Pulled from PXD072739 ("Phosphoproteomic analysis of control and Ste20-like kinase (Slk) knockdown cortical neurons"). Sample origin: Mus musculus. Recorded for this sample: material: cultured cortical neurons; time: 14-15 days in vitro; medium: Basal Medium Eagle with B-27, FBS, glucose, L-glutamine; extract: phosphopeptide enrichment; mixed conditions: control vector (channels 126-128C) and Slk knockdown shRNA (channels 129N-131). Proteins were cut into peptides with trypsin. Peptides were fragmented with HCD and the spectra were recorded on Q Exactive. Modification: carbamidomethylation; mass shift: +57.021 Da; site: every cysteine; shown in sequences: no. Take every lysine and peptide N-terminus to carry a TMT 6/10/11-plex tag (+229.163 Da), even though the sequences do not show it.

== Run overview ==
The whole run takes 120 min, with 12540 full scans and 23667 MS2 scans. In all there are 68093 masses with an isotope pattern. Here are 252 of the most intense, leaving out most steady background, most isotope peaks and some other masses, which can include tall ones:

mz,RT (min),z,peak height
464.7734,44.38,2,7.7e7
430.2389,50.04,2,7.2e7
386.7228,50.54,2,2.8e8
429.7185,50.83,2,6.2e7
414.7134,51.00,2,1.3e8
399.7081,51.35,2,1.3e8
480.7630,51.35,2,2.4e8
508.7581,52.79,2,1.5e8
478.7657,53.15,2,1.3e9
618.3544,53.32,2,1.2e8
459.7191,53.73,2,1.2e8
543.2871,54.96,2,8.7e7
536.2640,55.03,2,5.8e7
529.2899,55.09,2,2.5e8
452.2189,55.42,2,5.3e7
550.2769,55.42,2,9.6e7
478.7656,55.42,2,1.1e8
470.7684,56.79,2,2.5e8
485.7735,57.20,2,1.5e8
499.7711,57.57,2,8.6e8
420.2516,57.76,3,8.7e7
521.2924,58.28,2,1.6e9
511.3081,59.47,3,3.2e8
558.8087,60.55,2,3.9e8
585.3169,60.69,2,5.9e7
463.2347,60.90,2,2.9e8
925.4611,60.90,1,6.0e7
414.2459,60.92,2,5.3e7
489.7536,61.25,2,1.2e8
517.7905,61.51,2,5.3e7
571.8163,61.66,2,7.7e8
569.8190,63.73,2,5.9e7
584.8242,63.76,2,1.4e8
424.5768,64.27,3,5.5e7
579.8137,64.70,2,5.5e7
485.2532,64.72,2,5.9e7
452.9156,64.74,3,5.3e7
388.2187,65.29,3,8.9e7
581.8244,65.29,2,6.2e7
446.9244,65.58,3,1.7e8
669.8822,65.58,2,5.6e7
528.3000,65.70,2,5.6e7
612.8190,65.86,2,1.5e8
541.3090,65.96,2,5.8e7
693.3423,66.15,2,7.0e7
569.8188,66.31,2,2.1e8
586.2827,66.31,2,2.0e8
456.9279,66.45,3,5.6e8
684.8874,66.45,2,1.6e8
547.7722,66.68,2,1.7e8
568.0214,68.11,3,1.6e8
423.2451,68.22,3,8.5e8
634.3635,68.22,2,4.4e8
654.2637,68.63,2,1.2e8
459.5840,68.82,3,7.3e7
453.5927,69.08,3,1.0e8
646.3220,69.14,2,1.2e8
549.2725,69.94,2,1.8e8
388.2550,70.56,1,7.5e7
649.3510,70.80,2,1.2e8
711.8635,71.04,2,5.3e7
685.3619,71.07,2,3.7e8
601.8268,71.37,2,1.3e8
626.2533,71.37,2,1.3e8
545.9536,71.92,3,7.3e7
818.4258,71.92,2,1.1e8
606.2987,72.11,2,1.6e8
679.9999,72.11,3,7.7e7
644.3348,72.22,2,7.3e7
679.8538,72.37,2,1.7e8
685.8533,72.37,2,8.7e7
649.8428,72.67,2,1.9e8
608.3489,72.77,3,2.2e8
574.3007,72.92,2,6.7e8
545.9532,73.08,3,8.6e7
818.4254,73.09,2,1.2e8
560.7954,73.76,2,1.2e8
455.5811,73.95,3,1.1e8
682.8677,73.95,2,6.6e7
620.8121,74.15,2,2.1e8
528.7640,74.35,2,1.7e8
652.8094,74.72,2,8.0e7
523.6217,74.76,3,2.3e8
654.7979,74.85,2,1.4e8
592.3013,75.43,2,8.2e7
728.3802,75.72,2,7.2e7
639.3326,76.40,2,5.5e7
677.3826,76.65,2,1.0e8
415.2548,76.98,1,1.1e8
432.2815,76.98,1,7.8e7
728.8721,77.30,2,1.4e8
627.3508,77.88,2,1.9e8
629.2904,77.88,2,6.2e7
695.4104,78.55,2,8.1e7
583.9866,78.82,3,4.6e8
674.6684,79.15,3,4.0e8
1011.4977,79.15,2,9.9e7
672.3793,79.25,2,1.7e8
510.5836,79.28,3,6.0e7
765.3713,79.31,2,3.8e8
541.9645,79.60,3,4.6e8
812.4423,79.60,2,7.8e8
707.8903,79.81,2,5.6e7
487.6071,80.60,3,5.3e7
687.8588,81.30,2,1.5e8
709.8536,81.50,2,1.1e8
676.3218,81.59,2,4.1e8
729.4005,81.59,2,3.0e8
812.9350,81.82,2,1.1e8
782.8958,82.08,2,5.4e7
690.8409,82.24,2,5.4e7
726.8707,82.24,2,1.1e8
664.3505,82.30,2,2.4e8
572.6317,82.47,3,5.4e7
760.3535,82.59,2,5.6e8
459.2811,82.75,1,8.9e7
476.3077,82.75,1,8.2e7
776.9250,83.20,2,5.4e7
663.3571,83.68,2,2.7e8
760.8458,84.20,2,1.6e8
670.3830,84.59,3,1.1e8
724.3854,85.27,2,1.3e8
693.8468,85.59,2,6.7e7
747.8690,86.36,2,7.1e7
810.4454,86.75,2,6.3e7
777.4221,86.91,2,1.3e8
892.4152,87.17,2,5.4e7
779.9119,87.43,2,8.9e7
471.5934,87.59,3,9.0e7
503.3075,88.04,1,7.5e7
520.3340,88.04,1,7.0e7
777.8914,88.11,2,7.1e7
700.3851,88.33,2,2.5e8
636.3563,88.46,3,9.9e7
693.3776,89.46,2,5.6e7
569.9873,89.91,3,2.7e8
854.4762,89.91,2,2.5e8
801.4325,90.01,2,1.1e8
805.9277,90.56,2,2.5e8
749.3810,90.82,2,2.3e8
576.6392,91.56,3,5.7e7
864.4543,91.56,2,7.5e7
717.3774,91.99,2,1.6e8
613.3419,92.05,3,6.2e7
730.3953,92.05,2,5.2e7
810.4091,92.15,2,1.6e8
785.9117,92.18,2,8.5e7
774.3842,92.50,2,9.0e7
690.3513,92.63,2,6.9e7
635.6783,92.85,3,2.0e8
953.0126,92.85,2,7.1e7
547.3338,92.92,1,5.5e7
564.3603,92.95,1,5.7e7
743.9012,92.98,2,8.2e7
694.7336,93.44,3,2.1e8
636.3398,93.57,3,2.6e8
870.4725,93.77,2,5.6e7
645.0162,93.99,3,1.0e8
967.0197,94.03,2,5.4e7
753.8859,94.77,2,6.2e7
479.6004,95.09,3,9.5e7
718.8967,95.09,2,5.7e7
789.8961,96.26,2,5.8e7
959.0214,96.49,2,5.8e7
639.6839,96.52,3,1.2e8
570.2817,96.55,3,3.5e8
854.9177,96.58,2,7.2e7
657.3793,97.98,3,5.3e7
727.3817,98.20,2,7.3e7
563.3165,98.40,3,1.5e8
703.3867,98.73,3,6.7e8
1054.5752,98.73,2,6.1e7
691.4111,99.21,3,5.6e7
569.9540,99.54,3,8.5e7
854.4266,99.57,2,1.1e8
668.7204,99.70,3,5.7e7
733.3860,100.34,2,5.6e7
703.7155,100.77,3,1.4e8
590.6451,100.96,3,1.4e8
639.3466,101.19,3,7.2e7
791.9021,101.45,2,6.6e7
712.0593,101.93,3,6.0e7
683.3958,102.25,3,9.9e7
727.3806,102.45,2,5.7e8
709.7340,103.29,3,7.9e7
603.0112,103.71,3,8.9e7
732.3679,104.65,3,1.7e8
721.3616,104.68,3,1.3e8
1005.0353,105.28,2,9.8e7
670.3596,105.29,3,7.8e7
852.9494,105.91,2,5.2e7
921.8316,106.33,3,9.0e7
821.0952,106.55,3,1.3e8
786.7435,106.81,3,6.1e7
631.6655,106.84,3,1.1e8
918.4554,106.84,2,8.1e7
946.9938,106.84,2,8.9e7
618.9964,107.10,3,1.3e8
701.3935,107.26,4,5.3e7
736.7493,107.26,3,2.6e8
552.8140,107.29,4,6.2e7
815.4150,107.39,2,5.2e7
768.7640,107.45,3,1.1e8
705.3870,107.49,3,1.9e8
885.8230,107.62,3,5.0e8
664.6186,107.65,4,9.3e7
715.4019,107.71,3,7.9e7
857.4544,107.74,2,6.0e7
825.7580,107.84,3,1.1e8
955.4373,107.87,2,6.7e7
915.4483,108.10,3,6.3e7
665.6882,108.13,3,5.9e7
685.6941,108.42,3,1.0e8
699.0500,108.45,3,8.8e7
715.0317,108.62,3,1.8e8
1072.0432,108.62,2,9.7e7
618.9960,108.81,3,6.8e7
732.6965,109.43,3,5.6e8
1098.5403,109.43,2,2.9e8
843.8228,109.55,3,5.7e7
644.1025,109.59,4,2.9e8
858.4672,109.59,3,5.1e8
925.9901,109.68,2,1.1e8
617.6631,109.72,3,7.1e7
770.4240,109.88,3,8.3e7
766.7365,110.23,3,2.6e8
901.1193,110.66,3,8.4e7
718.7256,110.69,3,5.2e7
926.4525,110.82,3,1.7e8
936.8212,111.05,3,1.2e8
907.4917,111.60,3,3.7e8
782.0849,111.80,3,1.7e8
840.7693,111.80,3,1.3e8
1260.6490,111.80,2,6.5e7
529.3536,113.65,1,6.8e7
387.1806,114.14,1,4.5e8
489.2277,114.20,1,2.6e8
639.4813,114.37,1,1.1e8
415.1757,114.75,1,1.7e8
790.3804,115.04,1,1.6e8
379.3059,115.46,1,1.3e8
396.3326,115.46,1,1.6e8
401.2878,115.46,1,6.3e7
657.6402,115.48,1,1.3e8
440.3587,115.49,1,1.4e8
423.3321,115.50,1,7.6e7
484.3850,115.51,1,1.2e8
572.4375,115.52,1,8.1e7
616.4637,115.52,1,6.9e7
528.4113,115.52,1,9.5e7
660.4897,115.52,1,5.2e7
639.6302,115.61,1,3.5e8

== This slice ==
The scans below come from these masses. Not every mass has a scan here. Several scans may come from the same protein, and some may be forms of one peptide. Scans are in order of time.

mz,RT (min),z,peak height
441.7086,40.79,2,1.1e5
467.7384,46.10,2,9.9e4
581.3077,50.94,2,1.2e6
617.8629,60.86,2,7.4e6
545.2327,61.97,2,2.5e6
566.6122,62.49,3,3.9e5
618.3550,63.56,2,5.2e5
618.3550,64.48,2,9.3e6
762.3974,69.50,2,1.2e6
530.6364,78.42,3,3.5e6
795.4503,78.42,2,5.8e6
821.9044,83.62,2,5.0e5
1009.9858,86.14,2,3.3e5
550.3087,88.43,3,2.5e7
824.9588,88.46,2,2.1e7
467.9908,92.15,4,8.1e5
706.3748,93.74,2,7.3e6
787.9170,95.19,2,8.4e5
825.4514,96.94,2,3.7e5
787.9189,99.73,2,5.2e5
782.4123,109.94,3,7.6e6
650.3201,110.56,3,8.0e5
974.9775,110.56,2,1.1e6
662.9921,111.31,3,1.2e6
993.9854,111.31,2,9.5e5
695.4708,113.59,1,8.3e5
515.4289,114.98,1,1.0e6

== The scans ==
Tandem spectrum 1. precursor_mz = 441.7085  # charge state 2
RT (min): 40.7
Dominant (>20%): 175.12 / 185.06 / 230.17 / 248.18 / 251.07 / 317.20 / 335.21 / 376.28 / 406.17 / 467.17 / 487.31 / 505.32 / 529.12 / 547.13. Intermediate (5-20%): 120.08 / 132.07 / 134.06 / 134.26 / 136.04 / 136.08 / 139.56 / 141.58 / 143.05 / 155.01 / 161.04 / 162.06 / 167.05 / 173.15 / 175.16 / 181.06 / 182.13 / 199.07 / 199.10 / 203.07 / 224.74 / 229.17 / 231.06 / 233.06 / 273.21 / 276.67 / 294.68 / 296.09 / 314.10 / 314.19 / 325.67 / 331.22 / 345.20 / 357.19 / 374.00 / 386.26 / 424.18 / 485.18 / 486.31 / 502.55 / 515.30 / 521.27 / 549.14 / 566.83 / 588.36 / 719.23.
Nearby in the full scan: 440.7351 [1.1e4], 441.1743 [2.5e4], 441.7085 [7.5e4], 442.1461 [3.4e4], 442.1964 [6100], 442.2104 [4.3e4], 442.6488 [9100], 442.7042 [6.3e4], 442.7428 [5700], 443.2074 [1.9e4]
Peak labels: -
Peptide candidates: no reliable match

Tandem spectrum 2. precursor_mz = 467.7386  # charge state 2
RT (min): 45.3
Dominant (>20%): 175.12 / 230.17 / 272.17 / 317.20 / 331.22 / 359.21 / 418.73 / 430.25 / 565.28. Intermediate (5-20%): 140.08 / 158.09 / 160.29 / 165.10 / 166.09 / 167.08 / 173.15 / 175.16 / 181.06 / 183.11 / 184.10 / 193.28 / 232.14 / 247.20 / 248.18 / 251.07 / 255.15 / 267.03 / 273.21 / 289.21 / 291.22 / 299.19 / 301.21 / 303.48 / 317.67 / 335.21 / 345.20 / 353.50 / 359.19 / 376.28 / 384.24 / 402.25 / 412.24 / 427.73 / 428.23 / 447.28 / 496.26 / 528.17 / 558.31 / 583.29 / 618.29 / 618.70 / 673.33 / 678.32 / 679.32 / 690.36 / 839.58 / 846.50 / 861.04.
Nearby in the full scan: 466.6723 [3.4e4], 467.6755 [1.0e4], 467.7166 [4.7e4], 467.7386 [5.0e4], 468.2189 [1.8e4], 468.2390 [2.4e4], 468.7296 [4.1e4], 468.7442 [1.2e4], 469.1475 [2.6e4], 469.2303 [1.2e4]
Peak labels: -
Peptide candidates: unknown

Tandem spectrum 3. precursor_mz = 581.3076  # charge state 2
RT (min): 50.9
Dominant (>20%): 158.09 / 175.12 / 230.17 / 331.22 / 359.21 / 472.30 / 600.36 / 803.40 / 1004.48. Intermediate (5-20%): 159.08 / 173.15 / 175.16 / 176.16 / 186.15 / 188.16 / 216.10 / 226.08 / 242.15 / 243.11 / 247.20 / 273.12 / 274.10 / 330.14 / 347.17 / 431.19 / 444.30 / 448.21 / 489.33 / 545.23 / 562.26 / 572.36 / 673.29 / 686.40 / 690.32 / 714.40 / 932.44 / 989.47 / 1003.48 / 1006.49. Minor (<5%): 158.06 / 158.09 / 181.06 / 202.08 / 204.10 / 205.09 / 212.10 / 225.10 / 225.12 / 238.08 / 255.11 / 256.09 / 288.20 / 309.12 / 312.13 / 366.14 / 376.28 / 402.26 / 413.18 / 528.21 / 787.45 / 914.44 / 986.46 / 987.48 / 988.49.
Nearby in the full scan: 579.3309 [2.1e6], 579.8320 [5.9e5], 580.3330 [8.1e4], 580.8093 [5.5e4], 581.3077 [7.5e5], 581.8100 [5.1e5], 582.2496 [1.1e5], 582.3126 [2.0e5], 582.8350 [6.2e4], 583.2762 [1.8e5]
Peak labels: 175.12 = y1+; 359.21 = b1+; 230.17 = tag ion; 472.30 = b2+; 331.22 = a1+; 158.09 = y1-NH3+; 600.36 = b3+; 803.40 = y7+; 714.40 = b4+; 444.30 = a2+; 273.12 = y2-NH3+; 448.21 = y4+; 242.15 = IQ internal; 572.36 = a3+; 330.14 = y3-NH3+; 347.17 = y3+; 159.08 = TG internal; 274.10 = TGD internal; 243.11 = QN internal; 545.23 = y5-NH3+; 431.19 = y4-NH3+; 686.40 = a4+; 562.26 = y5+; 216.10 = y4-NH3++; 690.32 = y6+; 673.29 = y6-NH3+; 256.09 = TGD-H2O internal
Peptide candidates:
1) EIQNTGDR	0.99
Protein: Plectin (Plec, Q9QXS1)

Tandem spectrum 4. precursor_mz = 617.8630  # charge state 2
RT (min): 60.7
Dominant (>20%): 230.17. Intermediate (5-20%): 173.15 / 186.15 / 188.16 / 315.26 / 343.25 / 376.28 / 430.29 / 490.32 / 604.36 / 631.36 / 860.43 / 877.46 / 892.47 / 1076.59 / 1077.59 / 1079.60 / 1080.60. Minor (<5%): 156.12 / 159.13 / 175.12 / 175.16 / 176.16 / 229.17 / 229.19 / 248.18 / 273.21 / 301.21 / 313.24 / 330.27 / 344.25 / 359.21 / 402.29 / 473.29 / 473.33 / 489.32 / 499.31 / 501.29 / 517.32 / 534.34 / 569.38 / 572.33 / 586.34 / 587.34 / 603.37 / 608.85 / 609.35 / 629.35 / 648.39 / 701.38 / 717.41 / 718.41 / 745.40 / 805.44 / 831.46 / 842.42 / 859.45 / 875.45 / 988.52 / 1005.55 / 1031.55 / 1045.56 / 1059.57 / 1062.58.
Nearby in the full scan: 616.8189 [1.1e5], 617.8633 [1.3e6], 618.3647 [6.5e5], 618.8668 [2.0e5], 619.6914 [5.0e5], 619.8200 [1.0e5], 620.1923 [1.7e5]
Peak labels: 230.17 = tag ion; 343.25 = b1+; 315.26 = a1+; 376.28 = y1+; 430.29 = b2+; 892.47 = y6+; 490.32 = y2+; 631.36 = b4+; 604.36 = y3+; 745.40 = b5+; 859.45 = b6+; 609.35 = p-NH3++; 402.29 = a2+; 805.44 = y5+; 517.32 = b3+; 473.29 = y2-NH3+; 718.41 = y4+; 489.32 = a3+; 875.45 = y6-NH3+; 701.38 = y4-NH3+; 603.37 = a4+; 717.41 = a5+; 831.46 = a6+; 499.31 = b3-H2O+; 587.34 = y3-NH3+; 608.85 = p-H2O++; 842.42 = b6-NH3+
Peptide candidates:
1) LSSNNNK	0.99
Protein: GB1/RHD3-type G domain-containing protein (Atl2, Q8BYP9)

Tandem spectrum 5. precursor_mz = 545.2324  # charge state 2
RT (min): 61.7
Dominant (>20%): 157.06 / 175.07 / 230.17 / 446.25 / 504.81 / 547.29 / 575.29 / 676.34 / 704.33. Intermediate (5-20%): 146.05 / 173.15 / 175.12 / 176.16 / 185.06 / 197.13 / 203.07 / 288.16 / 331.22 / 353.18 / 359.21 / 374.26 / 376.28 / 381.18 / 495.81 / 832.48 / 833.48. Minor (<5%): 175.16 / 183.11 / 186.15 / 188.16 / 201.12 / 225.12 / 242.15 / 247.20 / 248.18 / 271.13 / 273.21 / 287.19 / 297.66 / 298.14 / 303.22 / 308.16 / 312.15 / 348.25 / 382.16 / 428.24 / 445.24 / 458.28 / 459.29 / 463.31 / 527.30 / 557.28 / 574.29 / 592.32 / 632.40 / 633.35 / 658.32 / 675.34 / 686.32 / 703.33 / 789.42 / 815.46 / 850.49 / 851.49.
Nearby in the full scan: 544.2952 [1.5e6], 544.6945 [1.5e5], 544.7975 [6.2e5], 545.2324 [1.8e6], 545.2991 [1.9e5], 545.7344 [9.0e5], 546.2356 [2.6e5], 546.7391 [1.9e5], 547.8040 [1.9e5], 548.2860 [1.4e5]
Peak labels: 446.25 = b2+; 575.29 = b3+; 704.33 = b4+; 676.34 = a4+; 230.17 = tag ion; 175.07 = y2-H3PO4+; 547.29 = a3+; 331.22 = b1+; 288.16 = y3-H3PO4+; 303.22 = a1+; 686.32 = b4-H2O+; 557.28 = b3-H2O+; 428.24 = b2-H2O+
Peptide candidates:
1) TDEEIS[Phospho]S	0.90
2) TDEEISS[Phospho]	0.05
Protein: Syntaxin-binding protein 1 (Stxbp1, O08599)

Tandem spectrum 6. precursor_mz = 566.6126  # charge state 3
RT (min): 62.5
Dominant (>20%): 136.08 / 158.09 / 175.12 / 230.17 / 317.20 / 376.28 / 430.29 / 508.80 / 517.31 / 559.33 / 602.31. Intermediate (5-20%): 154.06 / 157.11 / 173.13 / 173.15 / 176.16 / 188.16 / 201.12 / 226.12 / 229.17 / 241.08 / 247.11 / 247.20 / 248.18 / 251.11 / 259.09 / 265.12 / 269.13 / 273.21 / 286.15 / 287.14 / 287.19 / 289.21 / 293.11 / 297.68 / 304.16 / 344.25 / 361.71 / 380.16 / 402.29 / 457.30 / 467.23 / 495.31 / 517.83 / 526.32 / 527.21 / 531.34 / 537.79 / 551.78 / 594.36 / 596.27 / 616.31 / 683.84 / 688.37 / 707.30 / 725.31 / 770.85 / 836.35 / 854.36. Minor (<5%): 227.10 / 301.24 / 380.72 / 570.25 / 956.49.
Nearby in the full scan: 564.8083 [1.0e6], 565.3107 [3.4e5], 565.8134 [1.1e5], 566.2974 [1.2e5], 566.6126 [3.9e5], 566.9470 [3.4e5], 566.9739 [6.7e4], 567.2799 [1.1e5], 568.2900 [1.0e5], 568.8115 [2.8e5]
Peak labels: 230.17 = tag ion; 175.12 = y1+; 136.08 = immonium Y; 317.20 = b1+; 559.33 = b3+; 158.09 = y1-NH3+; 430.29 = b2+; 467.23 = y3+; 616.31 = b8++; 854.36 = y6+; 402.29 = a2+; 596.27 = y4+; 531.34 = a3+; 241.08 = EE-H2O internal; 725.31 = y5+; 836.35 = y6-H2O+; 707.30 = y5-H2O+; 293.11 = EY internal; 287.14 = y2-NH3+; 688.37 = b4+; 304.16 = y2+; 157.11 = y1-H2O+; 265.12 = EY-CO internal; 259.09 = EE internal; 551.78 = b7++; 286.15 = y2-H2O+; 289.21 = a1+; 570.25 = y8++; 956.49 = b6-NH3+
Peptide candidates:
1) SIEEREEEYQ[Deamidated]R	0.99
Protein: cAMP-regulated phosphoprotein 21 (Arpp21, Q9DCB4) (or a close relative)

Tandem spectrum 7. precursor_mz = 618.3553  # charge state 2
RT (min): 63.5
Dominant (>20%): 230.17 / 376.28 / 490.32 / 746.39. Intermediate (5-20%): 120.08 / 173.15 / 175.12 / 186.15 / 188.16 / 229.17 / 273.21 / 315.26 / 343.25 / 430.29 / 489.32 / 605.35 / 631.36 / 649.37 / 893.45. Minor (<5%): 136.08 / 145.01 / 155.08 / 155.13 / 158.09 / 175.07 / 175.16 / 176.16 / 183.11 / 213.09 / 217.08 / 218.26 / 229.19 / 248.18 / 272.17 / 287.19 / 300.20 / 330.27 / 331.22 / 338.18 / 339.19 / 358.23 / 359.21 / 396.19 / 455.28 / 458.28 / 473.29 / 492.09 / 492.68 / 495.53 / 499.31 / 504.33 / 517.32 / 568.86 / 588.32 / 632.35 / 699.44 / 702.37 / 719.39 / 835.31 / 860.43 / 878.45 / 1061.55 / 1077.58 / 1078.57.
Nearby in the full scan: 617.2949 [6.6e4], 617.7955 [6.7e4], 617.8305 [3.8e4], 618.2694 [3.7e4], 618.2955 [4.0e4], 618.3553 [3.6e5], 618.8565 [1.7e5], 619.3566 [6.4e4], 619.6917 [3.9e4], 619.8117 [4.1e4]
Relative to scan 4, this peptide measures about 0.98 Da heavier. Recurring here: that scan's b1+, b2+, b3+, b4+, y1+ and y2+. Shifted by that mass: scan 4's b5+ to 746.39, b6+ to 860.43, y3+ to 605.35, y4+ to 719.39, y6+ to 893.45.
Peak labels: 230.17 = tag ion; 490.32 = y2+; 376.28 = y1+; 746.39 = b5+; 315.26 = a1+; 343.25 = b1+; 605.35 = y3+; 430.29 = b2+; 893.45 = y6+; 489.32 = a3+; 631.36 = b4+; 473.29 = y2-NH3+; 860.43 = b6+; 517.32 = b3+; 588.32 = y3-NH3+; 499.31 = b3-H2O+; 702.37 = y4-NH3+; 719.39 = y4+; 175.07 = SS internal
Peptide candidates:
1) LSSNN[Deamidated]NK	0.99
Protein: GB1/RHD3-type G domain-containing protein (Atl2, Q8BYP9)

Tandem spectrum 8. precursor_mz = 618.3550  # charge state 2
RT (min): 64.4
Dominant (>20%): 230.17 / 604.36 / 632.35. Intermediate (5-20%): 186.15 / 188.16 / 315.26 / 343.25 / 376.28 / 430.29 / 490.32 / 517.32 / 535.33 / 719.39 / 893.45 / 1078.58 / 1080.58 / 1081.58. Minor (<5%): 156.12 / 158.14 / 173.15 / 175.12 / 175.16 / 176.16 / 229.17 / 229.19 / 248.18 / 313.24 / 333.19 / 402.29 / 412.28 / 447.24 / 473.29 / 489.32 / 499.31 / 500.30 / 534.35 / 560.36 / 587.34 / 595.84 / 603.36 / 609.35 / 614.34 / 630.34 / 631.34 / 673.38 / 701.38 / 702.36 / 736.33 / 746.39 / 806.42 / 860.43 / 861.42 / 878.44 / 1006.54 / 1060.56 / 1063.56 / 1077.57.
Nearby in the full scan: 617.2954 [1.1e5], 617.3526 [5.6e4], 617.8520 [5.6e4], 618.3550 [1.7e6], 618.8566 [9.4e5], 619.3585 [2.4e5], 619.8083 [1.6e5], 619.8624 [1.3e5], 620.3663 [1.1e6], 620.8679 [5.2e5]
The same precursor as scan 7. A modification may sit on another residue here, which would move the fragments between the two sites. Recurring here: that scan's b2+, b3+, b5+, b6+, y1+, y2+, y4+ and y6+.
Peak labels: 230.17 = tag ion; 604.36 = y3+; 632.35 = b4+; 343.25 = b1+; 315.26 = a1+; 376.28 = y1+; 430.29 = b2+; 490.32 = y2+; 893.45 = y6+; 719.39 = y4+; 517.32 = b3+; 587.34 = y3-NH3+; 489.32 = a3+; 806.42 = y5+; 746.39 = b5+; 702.36 = y4-NH3+; 402.29 = a2+; 614.34 = b4-H2O+; 473.29 = y2-NH3+; 860.43 = b6+; 609.35 = p-H2O++; 499.31 = b3-H2O+; 701.38 = y4-H2O+; 447.24 = y6++; 412.28 = b2-H2O+
Peptide candidates:
1) LSSN[Deamidated]NNK	0.99
Protein: GB1/RHD3-type G domain-containing protein (Atl2, Q8BYP9)

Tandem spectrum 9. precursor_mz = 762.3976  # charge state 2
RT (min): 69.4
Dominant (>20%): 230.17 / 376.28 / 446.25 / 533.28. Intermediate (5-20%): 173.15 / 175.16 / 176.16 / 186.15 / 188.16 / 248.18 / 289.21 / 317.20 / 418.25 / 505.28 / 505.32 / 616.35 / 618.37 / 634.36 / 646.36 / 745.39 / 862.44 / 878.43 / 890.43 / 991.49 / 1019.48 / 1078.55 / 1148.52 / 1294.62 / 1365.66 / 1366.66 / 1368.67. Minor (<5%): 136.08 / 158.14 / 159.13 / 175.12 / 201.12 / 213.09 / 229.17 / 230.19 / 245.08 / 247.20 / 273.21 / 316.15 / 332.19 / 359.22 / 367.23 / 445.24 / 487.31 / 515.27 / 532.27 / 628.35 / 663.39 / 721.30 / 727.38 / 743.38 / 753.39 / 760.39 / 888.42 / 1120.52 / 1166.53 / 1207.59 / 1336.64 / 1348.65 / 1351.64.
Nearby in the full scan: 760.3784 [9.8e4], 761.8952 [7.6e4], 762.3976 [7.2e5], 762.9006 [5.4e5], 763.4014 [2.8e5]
Peak labels: 230.17 = tag ion; 376.28 = y1+; 533.28 = b3+; 446.25 = b2+; 505.32 = y2+; 890.43 = b6+; 1019.48 = b7+; 317.20 = b1+; 634.36 = y3+; 418.25 = a2+; 289.21 = a1+; 1148.52 = b8+; 646.36 = b4+; 878.43 = y5+; 618.37 = a4+; 505.28 = a3+; 1078.55 = y7+; 745.39 = y4-H2O+; 616.35 = y3-H2O+; 862.44 = a6+; 753.39 = p-H2O++; 487.31 = y2-H2O+; 245.08 = DE internal; 201.12 = SL internal; 628.35 = b4-H2O+; 1207.59 = y8+; 1120.52 = a8+; 743.38 = b5-H2O+; 515.27 = b3-H2O+; 316.15 = SLD internal
Peptide candidates:
1) SESLDEEEK	0.99
Protein: cAMP-regulated phosphoprotein 21 (Arpp21, Q9DCB4)

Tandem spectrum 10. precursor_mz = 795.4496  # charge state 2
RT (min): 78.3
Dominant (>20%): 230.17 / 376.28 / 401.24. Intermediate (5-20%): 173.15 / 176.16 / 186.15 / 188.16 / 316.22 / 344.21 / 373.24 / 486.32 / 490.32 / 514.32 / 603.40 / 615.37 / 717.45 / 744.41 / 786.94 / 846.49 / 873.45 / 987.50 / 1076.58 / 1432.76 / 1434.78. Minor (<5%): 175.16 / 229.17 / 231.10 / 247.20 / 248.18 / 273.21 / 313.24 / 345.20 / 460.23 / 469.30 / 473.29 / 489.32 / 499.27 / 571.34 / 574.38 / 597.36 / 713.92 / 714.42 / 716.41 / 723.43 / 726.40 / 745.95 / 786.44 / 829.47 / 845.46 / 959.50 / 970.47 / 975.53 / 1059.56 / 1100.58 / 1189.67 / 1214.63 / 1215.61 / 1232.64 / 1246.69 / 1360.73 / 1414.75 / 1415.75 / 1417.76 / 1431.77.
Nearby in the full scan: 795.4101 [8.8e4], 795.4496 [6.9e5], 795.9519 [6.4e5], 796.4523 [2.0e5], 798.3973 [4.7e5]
Peak labels: 230.17 = tag ion; 401.24 = b2+; 376.28 = y1+; 344.21 = b1+; 486.32 = a3+; 514.32 = b3+; 490.32 = y2+; 987.50 = b7+; 744.41 = b5+; 873.45 = b6+; 717.45 = y4+; 1076.58 = y7+; 615.37 = b4+; 603.40 = y3+; 316.22 = a1+; 373.24 = a2+; 846.49 = y5+; 786.94 = p-NH3++; 716.41 = a5+; 845.46 = a6+; 1100.58 = b8+; 1214.63 = b9+; 473.29 = y2-NH3+; 975.53 = y6+; 959.50 = a7+; 1246.69 = y9+; 726.40 = b5-H2O+; 231.10 = TE internal; 970.47 = b7-NH3+; 1059.56 = y7-NH3+; 597.36 = b4-H2O+; 1189.67 = y8+; 829.47 = y5-NH3+; 786.44 = p-H2O++
Peptide candidates:
1) NGITEENLNK	0.99
Protein: Syntaxin-binding protein 1 (Stxbp1, O08599)

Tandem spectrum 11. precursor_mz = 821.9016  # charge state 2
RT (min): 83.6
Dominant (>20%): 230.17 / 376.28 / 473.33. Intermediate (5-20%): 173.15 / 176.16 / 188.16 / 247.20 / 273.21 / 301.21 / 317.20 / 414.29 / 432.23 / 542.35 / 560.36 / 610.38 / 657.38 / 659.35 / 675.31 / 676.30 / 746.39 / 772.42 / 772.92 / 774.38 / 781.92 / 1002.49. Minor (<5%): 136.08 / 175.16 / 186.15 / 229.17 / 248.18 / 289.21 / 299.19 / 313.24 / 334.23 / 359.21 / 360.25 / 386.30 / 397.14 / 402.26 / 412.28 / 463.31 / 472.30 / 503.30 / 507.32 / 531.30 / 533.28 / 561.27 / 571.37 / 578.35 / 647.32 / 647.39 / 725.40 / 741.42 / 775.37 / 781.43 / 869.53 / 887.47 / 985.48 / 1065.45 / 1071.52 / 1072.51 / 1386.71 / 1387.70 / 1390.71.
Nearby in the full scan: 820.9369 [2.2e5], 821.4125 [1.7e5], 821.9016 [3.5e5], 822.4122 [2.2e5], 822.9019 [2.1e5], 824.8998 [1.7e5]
Peak labels: 230.17 = tag ion; 376.28 = y1+; 301.21 = b1+; 273.21 = a1+; 772.92 = p-H3PO4++; 659.35 = b4+; 531.30 = b3+; 507.32 = y2+; 578.35 = y3+; 402.26 = b2+; 136.08 = immonium Y; 503.30 = a3+; 741.42 = y4+; 1065.45 = b6+
Peptide candidates:
1) ATEQY[Phospho]YAMK	0.95
Protein: cAMP-dependent protein kinase catalytic subunit beta (Prkacb, P68181)

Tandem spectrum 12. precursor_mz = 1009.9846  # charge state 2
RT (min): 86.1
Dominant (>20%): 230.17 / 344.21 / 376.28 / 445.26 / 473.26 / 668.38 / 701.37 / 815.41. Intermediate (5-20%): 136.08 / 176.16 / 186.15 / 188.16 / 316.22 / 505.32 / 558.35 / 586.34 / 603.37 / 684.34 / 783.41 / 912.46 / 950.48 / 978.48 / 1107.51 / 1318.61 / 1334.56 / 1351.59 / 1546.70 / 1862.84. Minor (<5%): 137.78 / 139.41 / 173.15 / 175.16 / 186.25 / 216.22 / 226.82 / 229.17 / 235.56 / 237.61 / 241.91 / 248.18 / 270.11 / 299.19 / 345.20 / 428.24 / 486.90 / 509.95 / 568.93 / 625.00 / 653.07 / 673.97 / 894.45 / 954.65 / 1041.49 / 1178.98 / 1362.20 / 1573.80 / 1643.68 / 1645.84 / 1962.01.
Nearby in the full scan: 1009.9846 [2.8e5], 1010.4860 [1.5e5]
Peak labels: 230.17 = tag ion; 473.26 = b2+; 701.37 = b4+; 376.28 = y1+; 668.38 = y3+; 445.26 = a2+; 344.21 = b1+; 815.41 = b5+; 586.34 = b3+; 505.32 = y2+; 1351.59 = b9+; 136.08 = immonium Y; 783.41 = y4+; 950.48 = a6+; 684.34 = b4-NH3+; 558.35 = a3+; 316.22 = a1+; 1107.51 = b7+; 978.48 = b6+; 1318.61 = y8+; 912.46 = y5+; 1334.56 = b9-NH3+; 1546.70 = y10+; 1041.49 = y6+; 1643.68 = b11+; 894.45 = y5-H2O+
Peptide candidates:
1) NEIDNYEEDYQ[Deamidated]K	0.99
Protein: Spectrin beta chain, non-erythrocytic 1 (Sptbn1, Q62261)

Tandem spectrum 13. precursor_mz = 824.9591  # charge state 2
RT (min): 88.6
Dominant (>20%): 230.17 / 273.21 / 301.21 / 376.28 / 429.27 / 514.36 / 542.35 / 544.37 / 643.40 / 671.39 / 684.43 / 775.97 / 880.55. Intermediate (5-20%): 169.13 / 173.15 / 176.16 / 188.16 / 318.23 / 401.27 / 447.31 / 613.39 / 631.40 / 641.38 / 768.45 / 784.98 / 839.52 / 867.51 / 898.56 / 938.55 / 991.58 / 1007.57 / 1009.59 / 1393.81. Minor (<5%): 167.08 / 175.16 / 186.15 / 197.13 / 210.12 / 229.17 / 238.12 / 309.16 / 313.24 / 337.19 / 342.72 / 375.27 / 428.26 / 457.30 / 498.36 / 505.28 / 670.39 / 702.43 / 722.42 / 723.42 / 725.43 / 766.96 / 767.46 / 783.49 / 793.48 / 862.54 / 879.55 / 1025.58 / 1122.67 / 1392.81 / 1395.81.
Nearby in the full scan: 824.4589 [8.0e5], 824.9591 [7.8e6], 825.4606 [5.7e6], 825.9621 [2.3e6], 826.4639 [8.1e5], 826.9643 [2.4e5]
Peak labels: 230.17 = tag ion; 429.27 = b2+; 671.39 = b4+; 544.37 = y3+; 880.55 = y7-H3PO4+; 376.28 = y1+; 542.35 = b3+; 301.21 = b1+; 684.43 = y5-H3PO4+; 775.97 = p-H3PO4++; 643.40 = a4+; 514.36 = a3+; 273.21 = a1+; 401.27 = a2+; 867.51 = b6+; 768.45 = b5+; 1007.57 = b8-H3PO4+; 613.39 = y4-H3PO4+; 839.52 = a6+; 1009.59 = y8-H3PO4+; 447.31 = y2+; 938.55 = b7+; 169.13 = PV-CO internal; 197.13 = PV internal; 1122.67 = y9-H3PO4+; 783.49 = y6-H3PO4+; 342.72 = y5-H3PO4++
Peptide candidates:
1) AQLEPVAS[Phospho]PAK	0.99
Protein: Plectin (Plec, Q9QXS1)

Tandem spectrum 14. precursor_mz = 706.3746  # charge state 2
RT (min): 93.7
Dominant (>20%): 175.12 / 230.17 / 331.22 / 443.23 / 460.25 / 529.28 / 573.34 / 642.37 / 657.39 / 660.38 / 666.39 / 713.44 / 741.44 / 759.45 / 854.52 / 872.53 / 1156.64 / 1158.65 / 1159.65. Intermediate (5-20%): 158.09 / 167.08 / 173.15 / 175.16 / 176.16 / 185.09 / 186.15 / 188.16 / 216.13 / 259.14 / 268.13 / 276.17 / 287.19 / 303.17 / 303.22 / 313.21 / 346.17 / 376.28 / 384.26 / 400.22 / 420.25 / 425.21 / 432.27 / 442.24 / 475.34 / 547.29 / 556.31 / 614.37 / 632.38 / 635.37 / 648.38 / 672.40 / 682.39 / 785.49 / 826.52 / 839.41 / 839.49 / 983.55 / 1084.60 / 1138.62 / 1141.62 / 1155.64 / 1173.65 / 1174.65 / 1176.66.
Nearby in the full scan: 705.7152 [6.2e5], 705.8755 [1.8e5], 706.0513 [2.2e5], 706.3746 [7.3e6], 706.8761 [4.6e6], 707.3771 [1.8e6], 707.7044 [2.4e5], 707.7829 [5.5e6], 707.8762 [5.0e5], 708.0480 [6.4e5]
Peak labels: 657.39 = p-H3PO4++; 230.17 = tag ion; 741.44 = b5-H3PO4+; 175.12 = y1+; 642.37 = b4-H3PO4+; 443.23 = y4-NH3+; 854.52 = b6-H3PO4+; 529.28 = b3-H3PO4+; 573.34 = y5+; 331.22 = b1+; 158.09 = y1-NH3+; 259.14 = y2-NH3+; 785.49 = y7+; 672.40 = y6+; 303.22 = a1+; 432.27 = a2+; 983.55 = y9-H3PO4+; 346.17 = y3-NH3+; 276.17 = y2+; 442.24 = y4-H2O+; 556.31 = y5-NH3+; 185.09 = PS internal; 839.41 = b5+; 167.08 = PS-H2O internal
Peptide candidates:
1) TES[Phospho]LVIPSTR	0.90
2) T[Phospho]ESLVIPSTR	0.10
Protein: Phosphofurin acidic cluster sorting protein 2 (Pacs2, Q3V3Q7)

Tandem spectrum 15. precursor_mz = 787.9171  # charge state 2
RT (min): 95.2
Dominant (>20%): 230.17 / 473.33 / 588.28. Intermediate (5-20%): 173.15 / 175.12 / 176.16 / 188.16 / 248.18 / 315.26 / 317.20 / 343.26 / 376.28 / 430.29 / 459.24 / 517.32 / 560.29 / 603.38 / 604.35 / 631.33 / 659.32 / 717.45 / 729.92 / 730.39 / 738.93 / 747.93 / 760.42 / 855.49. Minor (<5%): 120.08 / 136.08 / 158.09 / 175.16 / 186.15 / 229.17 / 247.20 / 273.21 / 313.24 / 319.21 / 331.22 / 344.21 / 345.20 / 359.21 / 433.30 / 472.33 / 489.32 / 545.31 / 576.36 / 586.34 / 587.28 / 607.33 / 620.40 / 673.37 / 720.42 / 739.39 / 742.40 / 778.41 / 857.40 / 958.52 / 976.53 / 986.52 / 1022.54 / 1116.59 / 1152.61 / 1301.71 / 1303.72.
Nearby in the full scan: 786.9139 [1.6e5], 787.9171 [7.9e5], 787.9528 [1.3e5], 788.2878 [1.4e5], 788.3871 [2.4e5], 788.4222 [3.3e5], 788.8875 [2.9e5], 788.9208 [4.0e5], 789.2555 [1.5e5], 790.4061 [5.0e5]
Peak labels: 230.17 = tag ion; 473.33 = y2+; 376.28 = y1+; 343.26 = b1+; 315.26 = a1+; 717.45 = y4+; 604.35 = b4+; 430.29 = b2+; 738.93 = p-H3PO4++; 517.32 = b3+; 489.32 = a3+; 576.36 = a4+; 673.37 = b5-H2O+; 120.08 = immonium F; 586.34 = b4-H2O+; 620.40 = y3+
Peptide candidates:
1) ISSSSS[Phospho]PFPK	0.75
2) ISSSS[Phospho]SPFPK	0.25
Protein: Protein sprouty homolog 3 (Spry3, Q3UUD2)

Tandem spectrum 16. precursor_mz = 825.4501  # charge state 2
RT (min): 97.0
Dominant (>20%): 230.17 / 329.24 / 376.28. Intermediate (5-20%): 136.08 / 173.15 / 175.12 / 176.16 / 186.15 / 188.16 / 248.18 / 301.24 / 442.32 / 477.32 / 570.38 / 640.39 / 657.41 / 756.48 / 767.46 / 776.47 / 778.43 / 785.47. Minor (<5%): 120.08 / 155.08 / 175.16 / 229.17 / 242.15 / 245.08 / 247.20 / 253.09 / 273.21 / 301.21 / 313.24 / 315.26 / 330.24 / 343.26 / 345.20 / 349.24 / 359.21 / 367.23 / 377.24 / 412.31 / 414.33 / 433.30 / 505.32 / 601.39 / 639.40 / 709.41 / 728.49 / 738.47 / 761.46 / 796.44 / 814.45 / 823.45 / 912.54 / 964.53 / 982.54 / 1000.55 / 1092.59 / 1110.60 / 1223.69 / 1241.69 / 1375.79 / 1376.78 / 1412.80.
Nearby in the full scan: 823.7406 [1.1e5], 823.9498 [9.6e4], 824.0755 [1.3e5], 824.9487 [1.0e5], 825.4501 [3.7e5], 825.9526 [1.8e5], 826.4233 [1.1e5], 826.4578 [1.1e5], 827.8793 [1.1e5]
Peak labels: 230.17 = tag ion; 329.24 = b1+; 376.28 = y1+; 301.24 = a1+; 442.32 = b2+; 657.41 = b4+; 570.38 = b3+; 136.08 = immonium Y; 756.48 = b5+; 640.39 = y3+; 477.32 = y2+; 776.47 = p-H3PO4++; 796.44 = y5-H3PO4+; 639.40 = b4-H2O+; 709.41 = y4-H3PO4+; 414.33 = a2+; 738.47 = b5-H2O+; 912.54 = b7-H3PO4+; 728.49 = a5+; 1223.69 = y9-H3PO4+; 982.54 = y7-H3PO4+; 1110.60 = y8-H3PO4+
Peptide candidates:
1) VIQSVSS[Phospho]YTK	0.80
2) VIQSVS[Phospho]SYTK	0.15
Protein: Auxilin (Dnajc6, Q80TZ3)

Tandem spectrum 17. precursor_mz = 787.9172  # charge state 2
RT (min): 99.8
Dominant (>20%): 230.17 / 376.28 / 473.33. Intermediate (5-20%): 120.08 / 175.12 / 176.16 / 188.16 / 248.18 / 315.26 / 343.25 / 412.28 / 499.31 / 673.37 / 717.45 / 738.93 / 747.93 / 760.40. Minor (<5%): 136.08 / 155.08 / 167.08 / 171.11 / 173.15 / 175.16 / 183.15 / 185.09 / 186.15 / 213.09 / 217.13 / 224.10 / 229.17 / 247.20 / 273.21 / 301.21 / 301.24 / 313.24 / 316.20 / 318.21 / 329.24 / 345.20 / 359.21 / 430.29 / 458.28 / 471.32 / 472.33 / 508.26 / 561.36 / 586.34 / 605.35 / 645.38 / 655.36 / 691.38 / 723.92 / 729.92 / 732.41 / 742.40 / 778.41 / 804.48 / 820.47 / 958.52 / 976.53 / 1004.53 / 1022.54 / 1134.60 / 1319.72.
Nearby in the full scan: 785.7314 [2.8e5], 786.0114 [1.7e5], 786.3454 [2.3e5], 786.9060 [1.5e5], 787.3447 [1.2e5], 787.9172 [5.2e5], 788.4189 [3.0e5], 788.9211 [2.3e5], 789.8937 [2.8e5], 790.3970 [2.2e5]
Peak labels: 230.17 = tag ion; 473.33 = y2+; 376.28 = y1+; 343.25 = b1+; 315.26 = a1+; 738.93 = p-H3PO4++; 717.45 = y4+; 412.28 = b2-H2O+; 499.31 = b3-H3PO4+; 760.40 = b6-H3PO4+; 120.08 = immonium F; 673.37 = b5-H3PO4+; 430.29 = b2+; 586.34 = b4-H3PO4+; 1004.53 = b8-H3PO4+; 804.48 = y5+; 1134.60 = y9-H3PO4+; 185.09 = SP internal; 167.08 = SP-H2O internal
Peptide candidates:
1) ISS[Phospho]SSSPFPK	0.35
2) ISSSSS[Phospho]PFPK	0.30
3) ISSS[Phospho]SSPFPK	0.20
4) ISSSS[Phospho]SPFPK	0.10
Protein: Protein sprouty homolog 3 (Spry3, Q3UUD2)

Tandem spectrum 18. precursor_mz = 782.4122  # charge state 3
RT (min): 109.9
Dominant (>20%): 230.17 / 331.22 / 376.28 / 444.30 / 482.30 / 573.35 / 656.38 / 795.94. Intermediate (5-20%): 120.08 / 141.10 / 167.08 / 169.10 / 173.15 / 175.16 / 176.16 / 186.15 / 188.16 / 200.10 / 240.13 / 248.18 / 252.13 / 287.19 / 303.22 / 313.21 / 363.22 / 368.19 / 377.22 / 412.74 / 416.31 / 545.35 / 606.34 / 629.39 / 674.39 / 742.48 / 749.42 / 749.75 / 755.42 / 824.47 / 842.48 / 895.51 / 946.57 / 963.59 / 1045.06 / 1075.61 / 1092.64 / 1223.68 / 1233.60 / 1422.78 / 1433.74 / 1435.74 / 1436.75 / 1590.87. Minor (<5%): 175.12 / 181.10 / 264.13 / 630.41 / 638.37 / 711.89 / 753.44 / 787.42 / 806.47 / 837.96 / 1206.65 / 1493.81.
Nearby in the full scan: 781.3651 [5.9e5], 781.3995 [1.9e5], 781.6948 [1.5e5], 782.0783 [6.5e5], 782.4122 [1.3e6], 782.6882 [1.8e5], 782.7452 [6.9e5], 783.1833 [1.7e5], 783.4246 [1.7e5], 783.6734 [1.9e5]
Peak labels: 230.17 = tag ion; 656.38 = b4-H3PO4+; 331.22 = b1+; 376.28 = y1+; 573.35 = b3+; 795.94 = y12++; 444.30 = b2+; 482.30 = y6++; 749.75 = p-H3PO4+++ iso1; 303.22 = a1+; 963.59 = y6+; 629.39 = y3-NH3+; 169.10 = PA internal; 749.42 = p-H3PO4+++; 120.08 = immonium F; 946.57 = y6-NH3+; 742.48 = y4-NH3+; 1223.68 = y8+; 416.31 = a2+; 1092.64 = y7+; 545.35 = a3+; 141.10 = PA-CO internal; 1590.87 = y12+; 240.13 = PAA internal; 1422.78 = y10+; 368.19 = PAAQ internal; 895.51 = b7-H3PO4+; 1075.61 = y7-NH3+; 200.10 = AQ internal; 824.47 = b6-H3PO4+; 711.89 = y10++; 1206.65 = y8-NH3+; 753.44 = b5-H3PO4+; 787.42 = y12-NH3++; 1493.81 = y11+
Peptide candidates:
1) TLET[Phospho]PAAQMEGFLNRK isolated at M+1	0.99
Protein: Spectrin beta chain, non-erythrocytic 1 (Sptbn1, Q62261)

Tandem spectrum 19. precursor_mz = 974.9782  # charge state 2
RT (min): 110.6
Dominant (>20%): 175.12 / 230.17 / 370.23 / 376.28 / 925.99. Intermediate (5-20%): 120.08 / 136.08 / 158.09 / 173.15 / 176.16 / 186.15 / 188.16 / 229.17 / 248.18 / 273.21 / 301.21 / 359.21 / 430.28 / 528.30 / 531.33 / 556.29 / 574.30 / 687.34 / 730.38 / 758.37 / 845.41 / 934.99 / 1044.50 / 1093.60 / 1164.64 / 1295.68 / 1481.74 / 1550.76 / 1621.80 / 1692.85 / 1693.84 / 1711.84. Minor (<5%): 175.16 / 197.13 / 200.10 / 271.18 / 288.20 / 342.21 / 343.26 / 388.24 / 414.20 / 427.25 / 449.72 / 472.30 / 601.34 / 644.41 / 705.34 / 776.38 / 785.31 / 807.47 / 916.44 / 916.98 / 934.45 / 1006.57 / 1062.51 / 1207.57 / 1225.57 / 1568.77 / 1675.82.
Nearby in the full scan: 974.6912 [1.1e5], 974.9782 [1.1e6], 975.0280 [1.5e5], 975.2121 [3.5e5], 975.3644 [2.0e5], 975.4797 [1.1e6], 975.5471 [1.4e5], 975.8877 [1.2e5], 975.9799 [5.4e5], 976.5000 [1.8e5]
Peak labels: 230.17 = tag ion; 175.12 = y1+; 925.99 = p-H3PO4++; 370.23 = b2-H3PO4+; 273.21 = a1+; 301.21 = b1+; 136.08 = immonium Y; 556.29 = b4-H3PO4+; 1044.50 = b9-H3PO4+; 1093.60 = y10+; 1295.68 = y12+; 1481.74 = y14+; 1550.76 = y15-H3PO4+; 531.33 = y5+; 1164.64 = y11+; 758.37 = b6-H3PO4+; 845.41 = b7-H3PO4+; 158.09 = y1-NH3+; 430.28 = y4+; 687.34 = b5-H3PO4+; 271.18 = y2-NH3+; 427.25 = b3-H3PO4+; 916.44 = b8-H3PO4+; 1006.57 = y9+; 288.20 = y2+; 200.10 = AQ internal; 785.31 = b5+; 807.47 = y7+; 1207.57 = b10-H3PO4+; 644.41 = y6+; 342.21 = y3-NH3+
Peptide candidates:
1) AS[Phospho]GEMASAQYITAALR	0.99
Protein: Ubiquitin carboxyl-terminal hydrolase 14 (Usp14, Q9JMA1)

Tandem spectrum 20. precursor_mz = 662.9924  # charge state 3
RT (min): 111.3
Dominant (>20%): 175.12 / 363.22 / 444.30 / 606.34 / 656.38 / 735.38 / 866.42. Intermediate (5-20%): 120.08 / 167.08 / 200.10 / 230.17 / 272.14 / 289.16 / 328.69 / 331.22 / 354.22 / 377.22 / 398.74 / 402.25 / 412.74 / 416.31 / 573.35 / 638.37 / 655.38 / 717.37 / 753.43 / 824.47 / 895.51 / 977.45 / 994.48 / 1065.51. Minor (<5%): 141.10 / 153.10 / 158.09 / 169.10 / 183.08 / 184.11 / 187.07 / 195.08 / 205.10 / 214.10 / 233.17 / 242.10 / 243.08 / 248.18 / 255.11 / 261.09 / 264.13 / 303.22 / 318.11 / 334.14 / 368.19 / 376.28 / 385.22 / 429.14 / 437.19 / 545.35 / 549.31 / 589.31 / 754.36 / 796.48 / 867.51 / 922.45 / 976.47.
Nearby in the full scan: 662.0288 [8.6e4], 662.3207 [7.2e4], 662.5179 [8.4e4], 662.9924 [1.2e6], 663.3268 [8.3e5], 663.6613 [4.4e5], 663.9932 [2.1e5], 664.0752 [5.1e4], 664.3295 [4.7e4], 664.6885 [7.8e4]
Peak labels: 656.38 = b4-H3PO4+; 606.34 = y5+; 444.30 = b2+; 866.42 = y7+; 735.38 = y6+; 175.12 = y1+; 573.35 = b3+; 120.08 = immonium F; 331.22 = b1+; 230.17 = tag ion; 272.14 = y2-NH3+; 1065.51 = y9+; 753.43 = b5-H3PO4+; 824.47 = b6-H3PO4+; 994.48 = y8+; 977.45 = y8-NH3+; 200.10 = AQ internal; 402.25 = y3+; 289.16 = y2+; 717.37 = y6-H2O+; 895.51 = b7-H3PO4+; 416.31 = a2+; 368.19 = y6++; 318.11 = MEG internal; 261.09 = ME internal; 754.36 = b4+; 545.35 = a3+; 141.10 = PA-CO internal; 158.09 = y1-NH3+; 169.10 = PA internal; 205.10 = GF internal; 385.22 = y3-NH3+; 976.47 = y8-H2O+; 243.08 = ME-H2O internal; 922.45 = b6+; 549.31 = y4+; 334.14 = EGF internal; 589.31 = y5-NH3+; 187.07 = EG internal; 303.22 = a1+
Peptide candidates:
1) TLET[Phospho]PAAQMEGFLNR	0.99
Protein: Spectrin beta chain, non-erythrocytic 1 (Sptbn1, Q62261)

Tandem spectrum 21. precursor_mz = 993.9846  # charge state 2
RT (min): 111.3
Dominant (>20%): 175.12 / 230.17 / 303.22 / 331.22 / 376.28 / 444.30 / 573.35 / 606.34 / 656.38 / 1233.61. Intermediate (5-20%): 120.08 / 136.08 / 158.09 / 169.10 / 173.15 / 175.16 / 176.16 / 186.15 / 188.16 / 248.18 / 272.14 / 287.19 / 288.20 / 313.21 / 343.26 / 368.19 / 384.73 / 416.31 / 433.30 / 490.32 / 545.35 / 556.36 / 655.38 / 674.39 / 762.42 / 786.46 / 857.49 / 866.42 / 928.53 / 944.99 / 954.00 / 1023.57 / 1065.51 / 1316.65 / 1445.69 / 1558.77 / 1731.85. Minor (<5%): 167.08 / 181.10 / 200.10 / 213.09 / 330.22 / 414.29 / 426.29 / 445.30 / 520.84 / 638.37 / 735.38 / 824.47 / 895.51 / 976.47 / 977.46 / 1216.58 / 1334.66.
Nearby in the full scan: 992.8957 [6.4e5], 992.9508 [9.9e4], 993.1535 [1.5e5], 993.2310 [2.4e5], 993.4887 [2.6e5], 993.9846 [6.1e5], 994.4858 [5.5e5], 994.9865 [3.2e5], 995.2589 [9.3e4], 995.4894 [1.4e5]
Same neutral mass as scan 20, at another charge and at about the same time. The peaks in common include scan 20's b1+, b2+, b3+, y1+, y5+, y6+, y7+ and y9+.
Peak labels: 230.17 = tag ion; 656.38 = b4-H3PO4+; 1233.61 = y11+; 331.22 = b1+; 175.12 = y1+; 606.34 = y5+; 573.35 = b3+; 444.30 = b2+; 303.22 = a1+; 944.99 = p-H3PO4++; 120.08 = immonium F; 545.35 = a3+; 416.31 = a2+; 368.19 = PAAQ internal; 272.14 = y2-NH3+; 1316.65 = y12-H3PO4+; 158.09 = y1-NH3+; 866.42 = y7+; 1558.77 = y14-H3PO4+; 1065.51 = y9+; 1445.69 = y13-H3PO4+; 169.10 = PA internal; 1023.57 = b8-H3PO4+; 426.29 = b2-H2O+; 200.10 = AQ internal; 895.51 = b7-H3PO4+; 824.47 = b6-H3PO4+; 1216.58 = y11-NH3+; 735.38 = y6+; 977.46 = y8-NH3+; 976.47 = y8-H2O+
Peptide candidates:
1) TLET[Phospho]PAAQMEGFLNR	0.99
Protein: Spectrin beta chain, non-erythrocytic 1 (Sptbn1, Q62261)

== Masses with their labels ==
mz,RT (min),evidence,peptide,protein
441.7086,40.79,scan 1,no label,-
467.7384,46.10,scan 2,no label,-
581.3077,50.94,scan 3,EIQNTGDR,Plec
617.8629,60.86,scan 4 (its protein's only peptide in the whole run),LSSNNNK,Atl2 (rests on one peptide)
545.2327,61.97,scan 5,TDEEIS[Phospho]S (site uncertain),Stxbp1
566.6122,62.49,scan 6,SIEEREEEYQ[Deamidated]R,Arpp21 (or a close relative)
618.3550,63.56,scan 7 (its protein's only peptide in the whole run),LSSNN[Deamidated]NK,Atl2 (rests on one peptide)
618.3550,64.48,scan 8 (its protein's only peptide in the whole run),LSSN[Deamidated]NNK,Atl2 (rests on one peptide)
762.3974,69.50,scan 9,SESLDEEEK,Arpp21
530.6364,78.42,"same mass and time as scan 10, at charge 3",NGITEENLNK,Stxbp1
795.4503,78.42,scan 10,NGITEENLNK,Stxbp1
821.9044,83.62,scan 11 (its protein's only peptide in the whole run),ATEQY[Phospho]YAMK,Prkacb (rests on one peptide)
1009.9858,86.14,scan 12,NEIDNYEEDYQ[Deamidated]K,Sptbn1
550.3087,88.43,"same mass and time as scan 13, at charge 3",AQLEPVAS[Phospho]PAK,Plec
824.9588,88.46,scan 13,AQLEPVAS[Phospho]PAK,Plec
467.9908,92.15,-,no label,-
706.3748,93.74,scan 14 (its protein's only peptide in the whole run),TES[Phospho]LVIPSTR (site uncertain),Pacs2 (rests on one peptide)
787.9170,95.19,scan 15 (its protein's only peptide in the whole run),ISSSSS[Phospho]PFPK (site uncertain),Spry3 (rests on one peptide)
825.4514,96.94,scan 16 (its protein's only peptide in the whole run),VIQSVSS[Phospho]YTK (site uncertain),Dnajc6 (rests on one peptide)
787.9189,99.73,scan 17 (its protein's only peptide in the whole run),ISS[Phospho]SSSPFPK (site uncertain),Spry3 (rests on one peptide)
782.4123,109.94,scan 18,TLET[Phospho]PAAQMEGFLNRK isolated at M+1,Sptbn1
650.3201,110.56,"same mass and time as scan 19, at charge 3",AS[Phospho]GEMASAQYITAALR,Usp14
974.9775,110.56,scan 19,AS[Phospho]GEMASAQYITAALR,Usp14
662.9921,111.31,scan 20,TLET[Phospho]PAAQMEGFLNR,Sptbn1
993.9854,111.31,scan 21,TLET[Phospho]PAAQMEGFLNR,Sptbn1
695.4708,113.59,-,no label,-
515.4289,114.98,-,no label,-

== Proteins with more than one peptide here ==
- Scans 3 and 13: 2 peptides of Plectin (Plec, Q9QXS1). These scans cover residues 819-826 and 1436-1446 of its 4691 residues.
- Scans 5 and 10: 2 peptides of Syntaxin-binding protein 1 (Stxbp1, O08599). These scans cover residues 416-425 and 588-594 of its 594 residues.
- Scans 6 and 9: 2 peptides of cAMP-regulated phosphoprotein 21 (Arpp21, Q9DCB4). These scans cover residues 30-38 and 278-288 of its 807 residues. 1 of the peptides could also come from a close relative.
- Scans 12, 18, 20 and 21: 3 peptides of Spectrin beta chain, non-erythrocytic 1 (Sptbn1, Q62261). These scans cover residues 1109-1120 and 2191-2206 of its 2363 residues.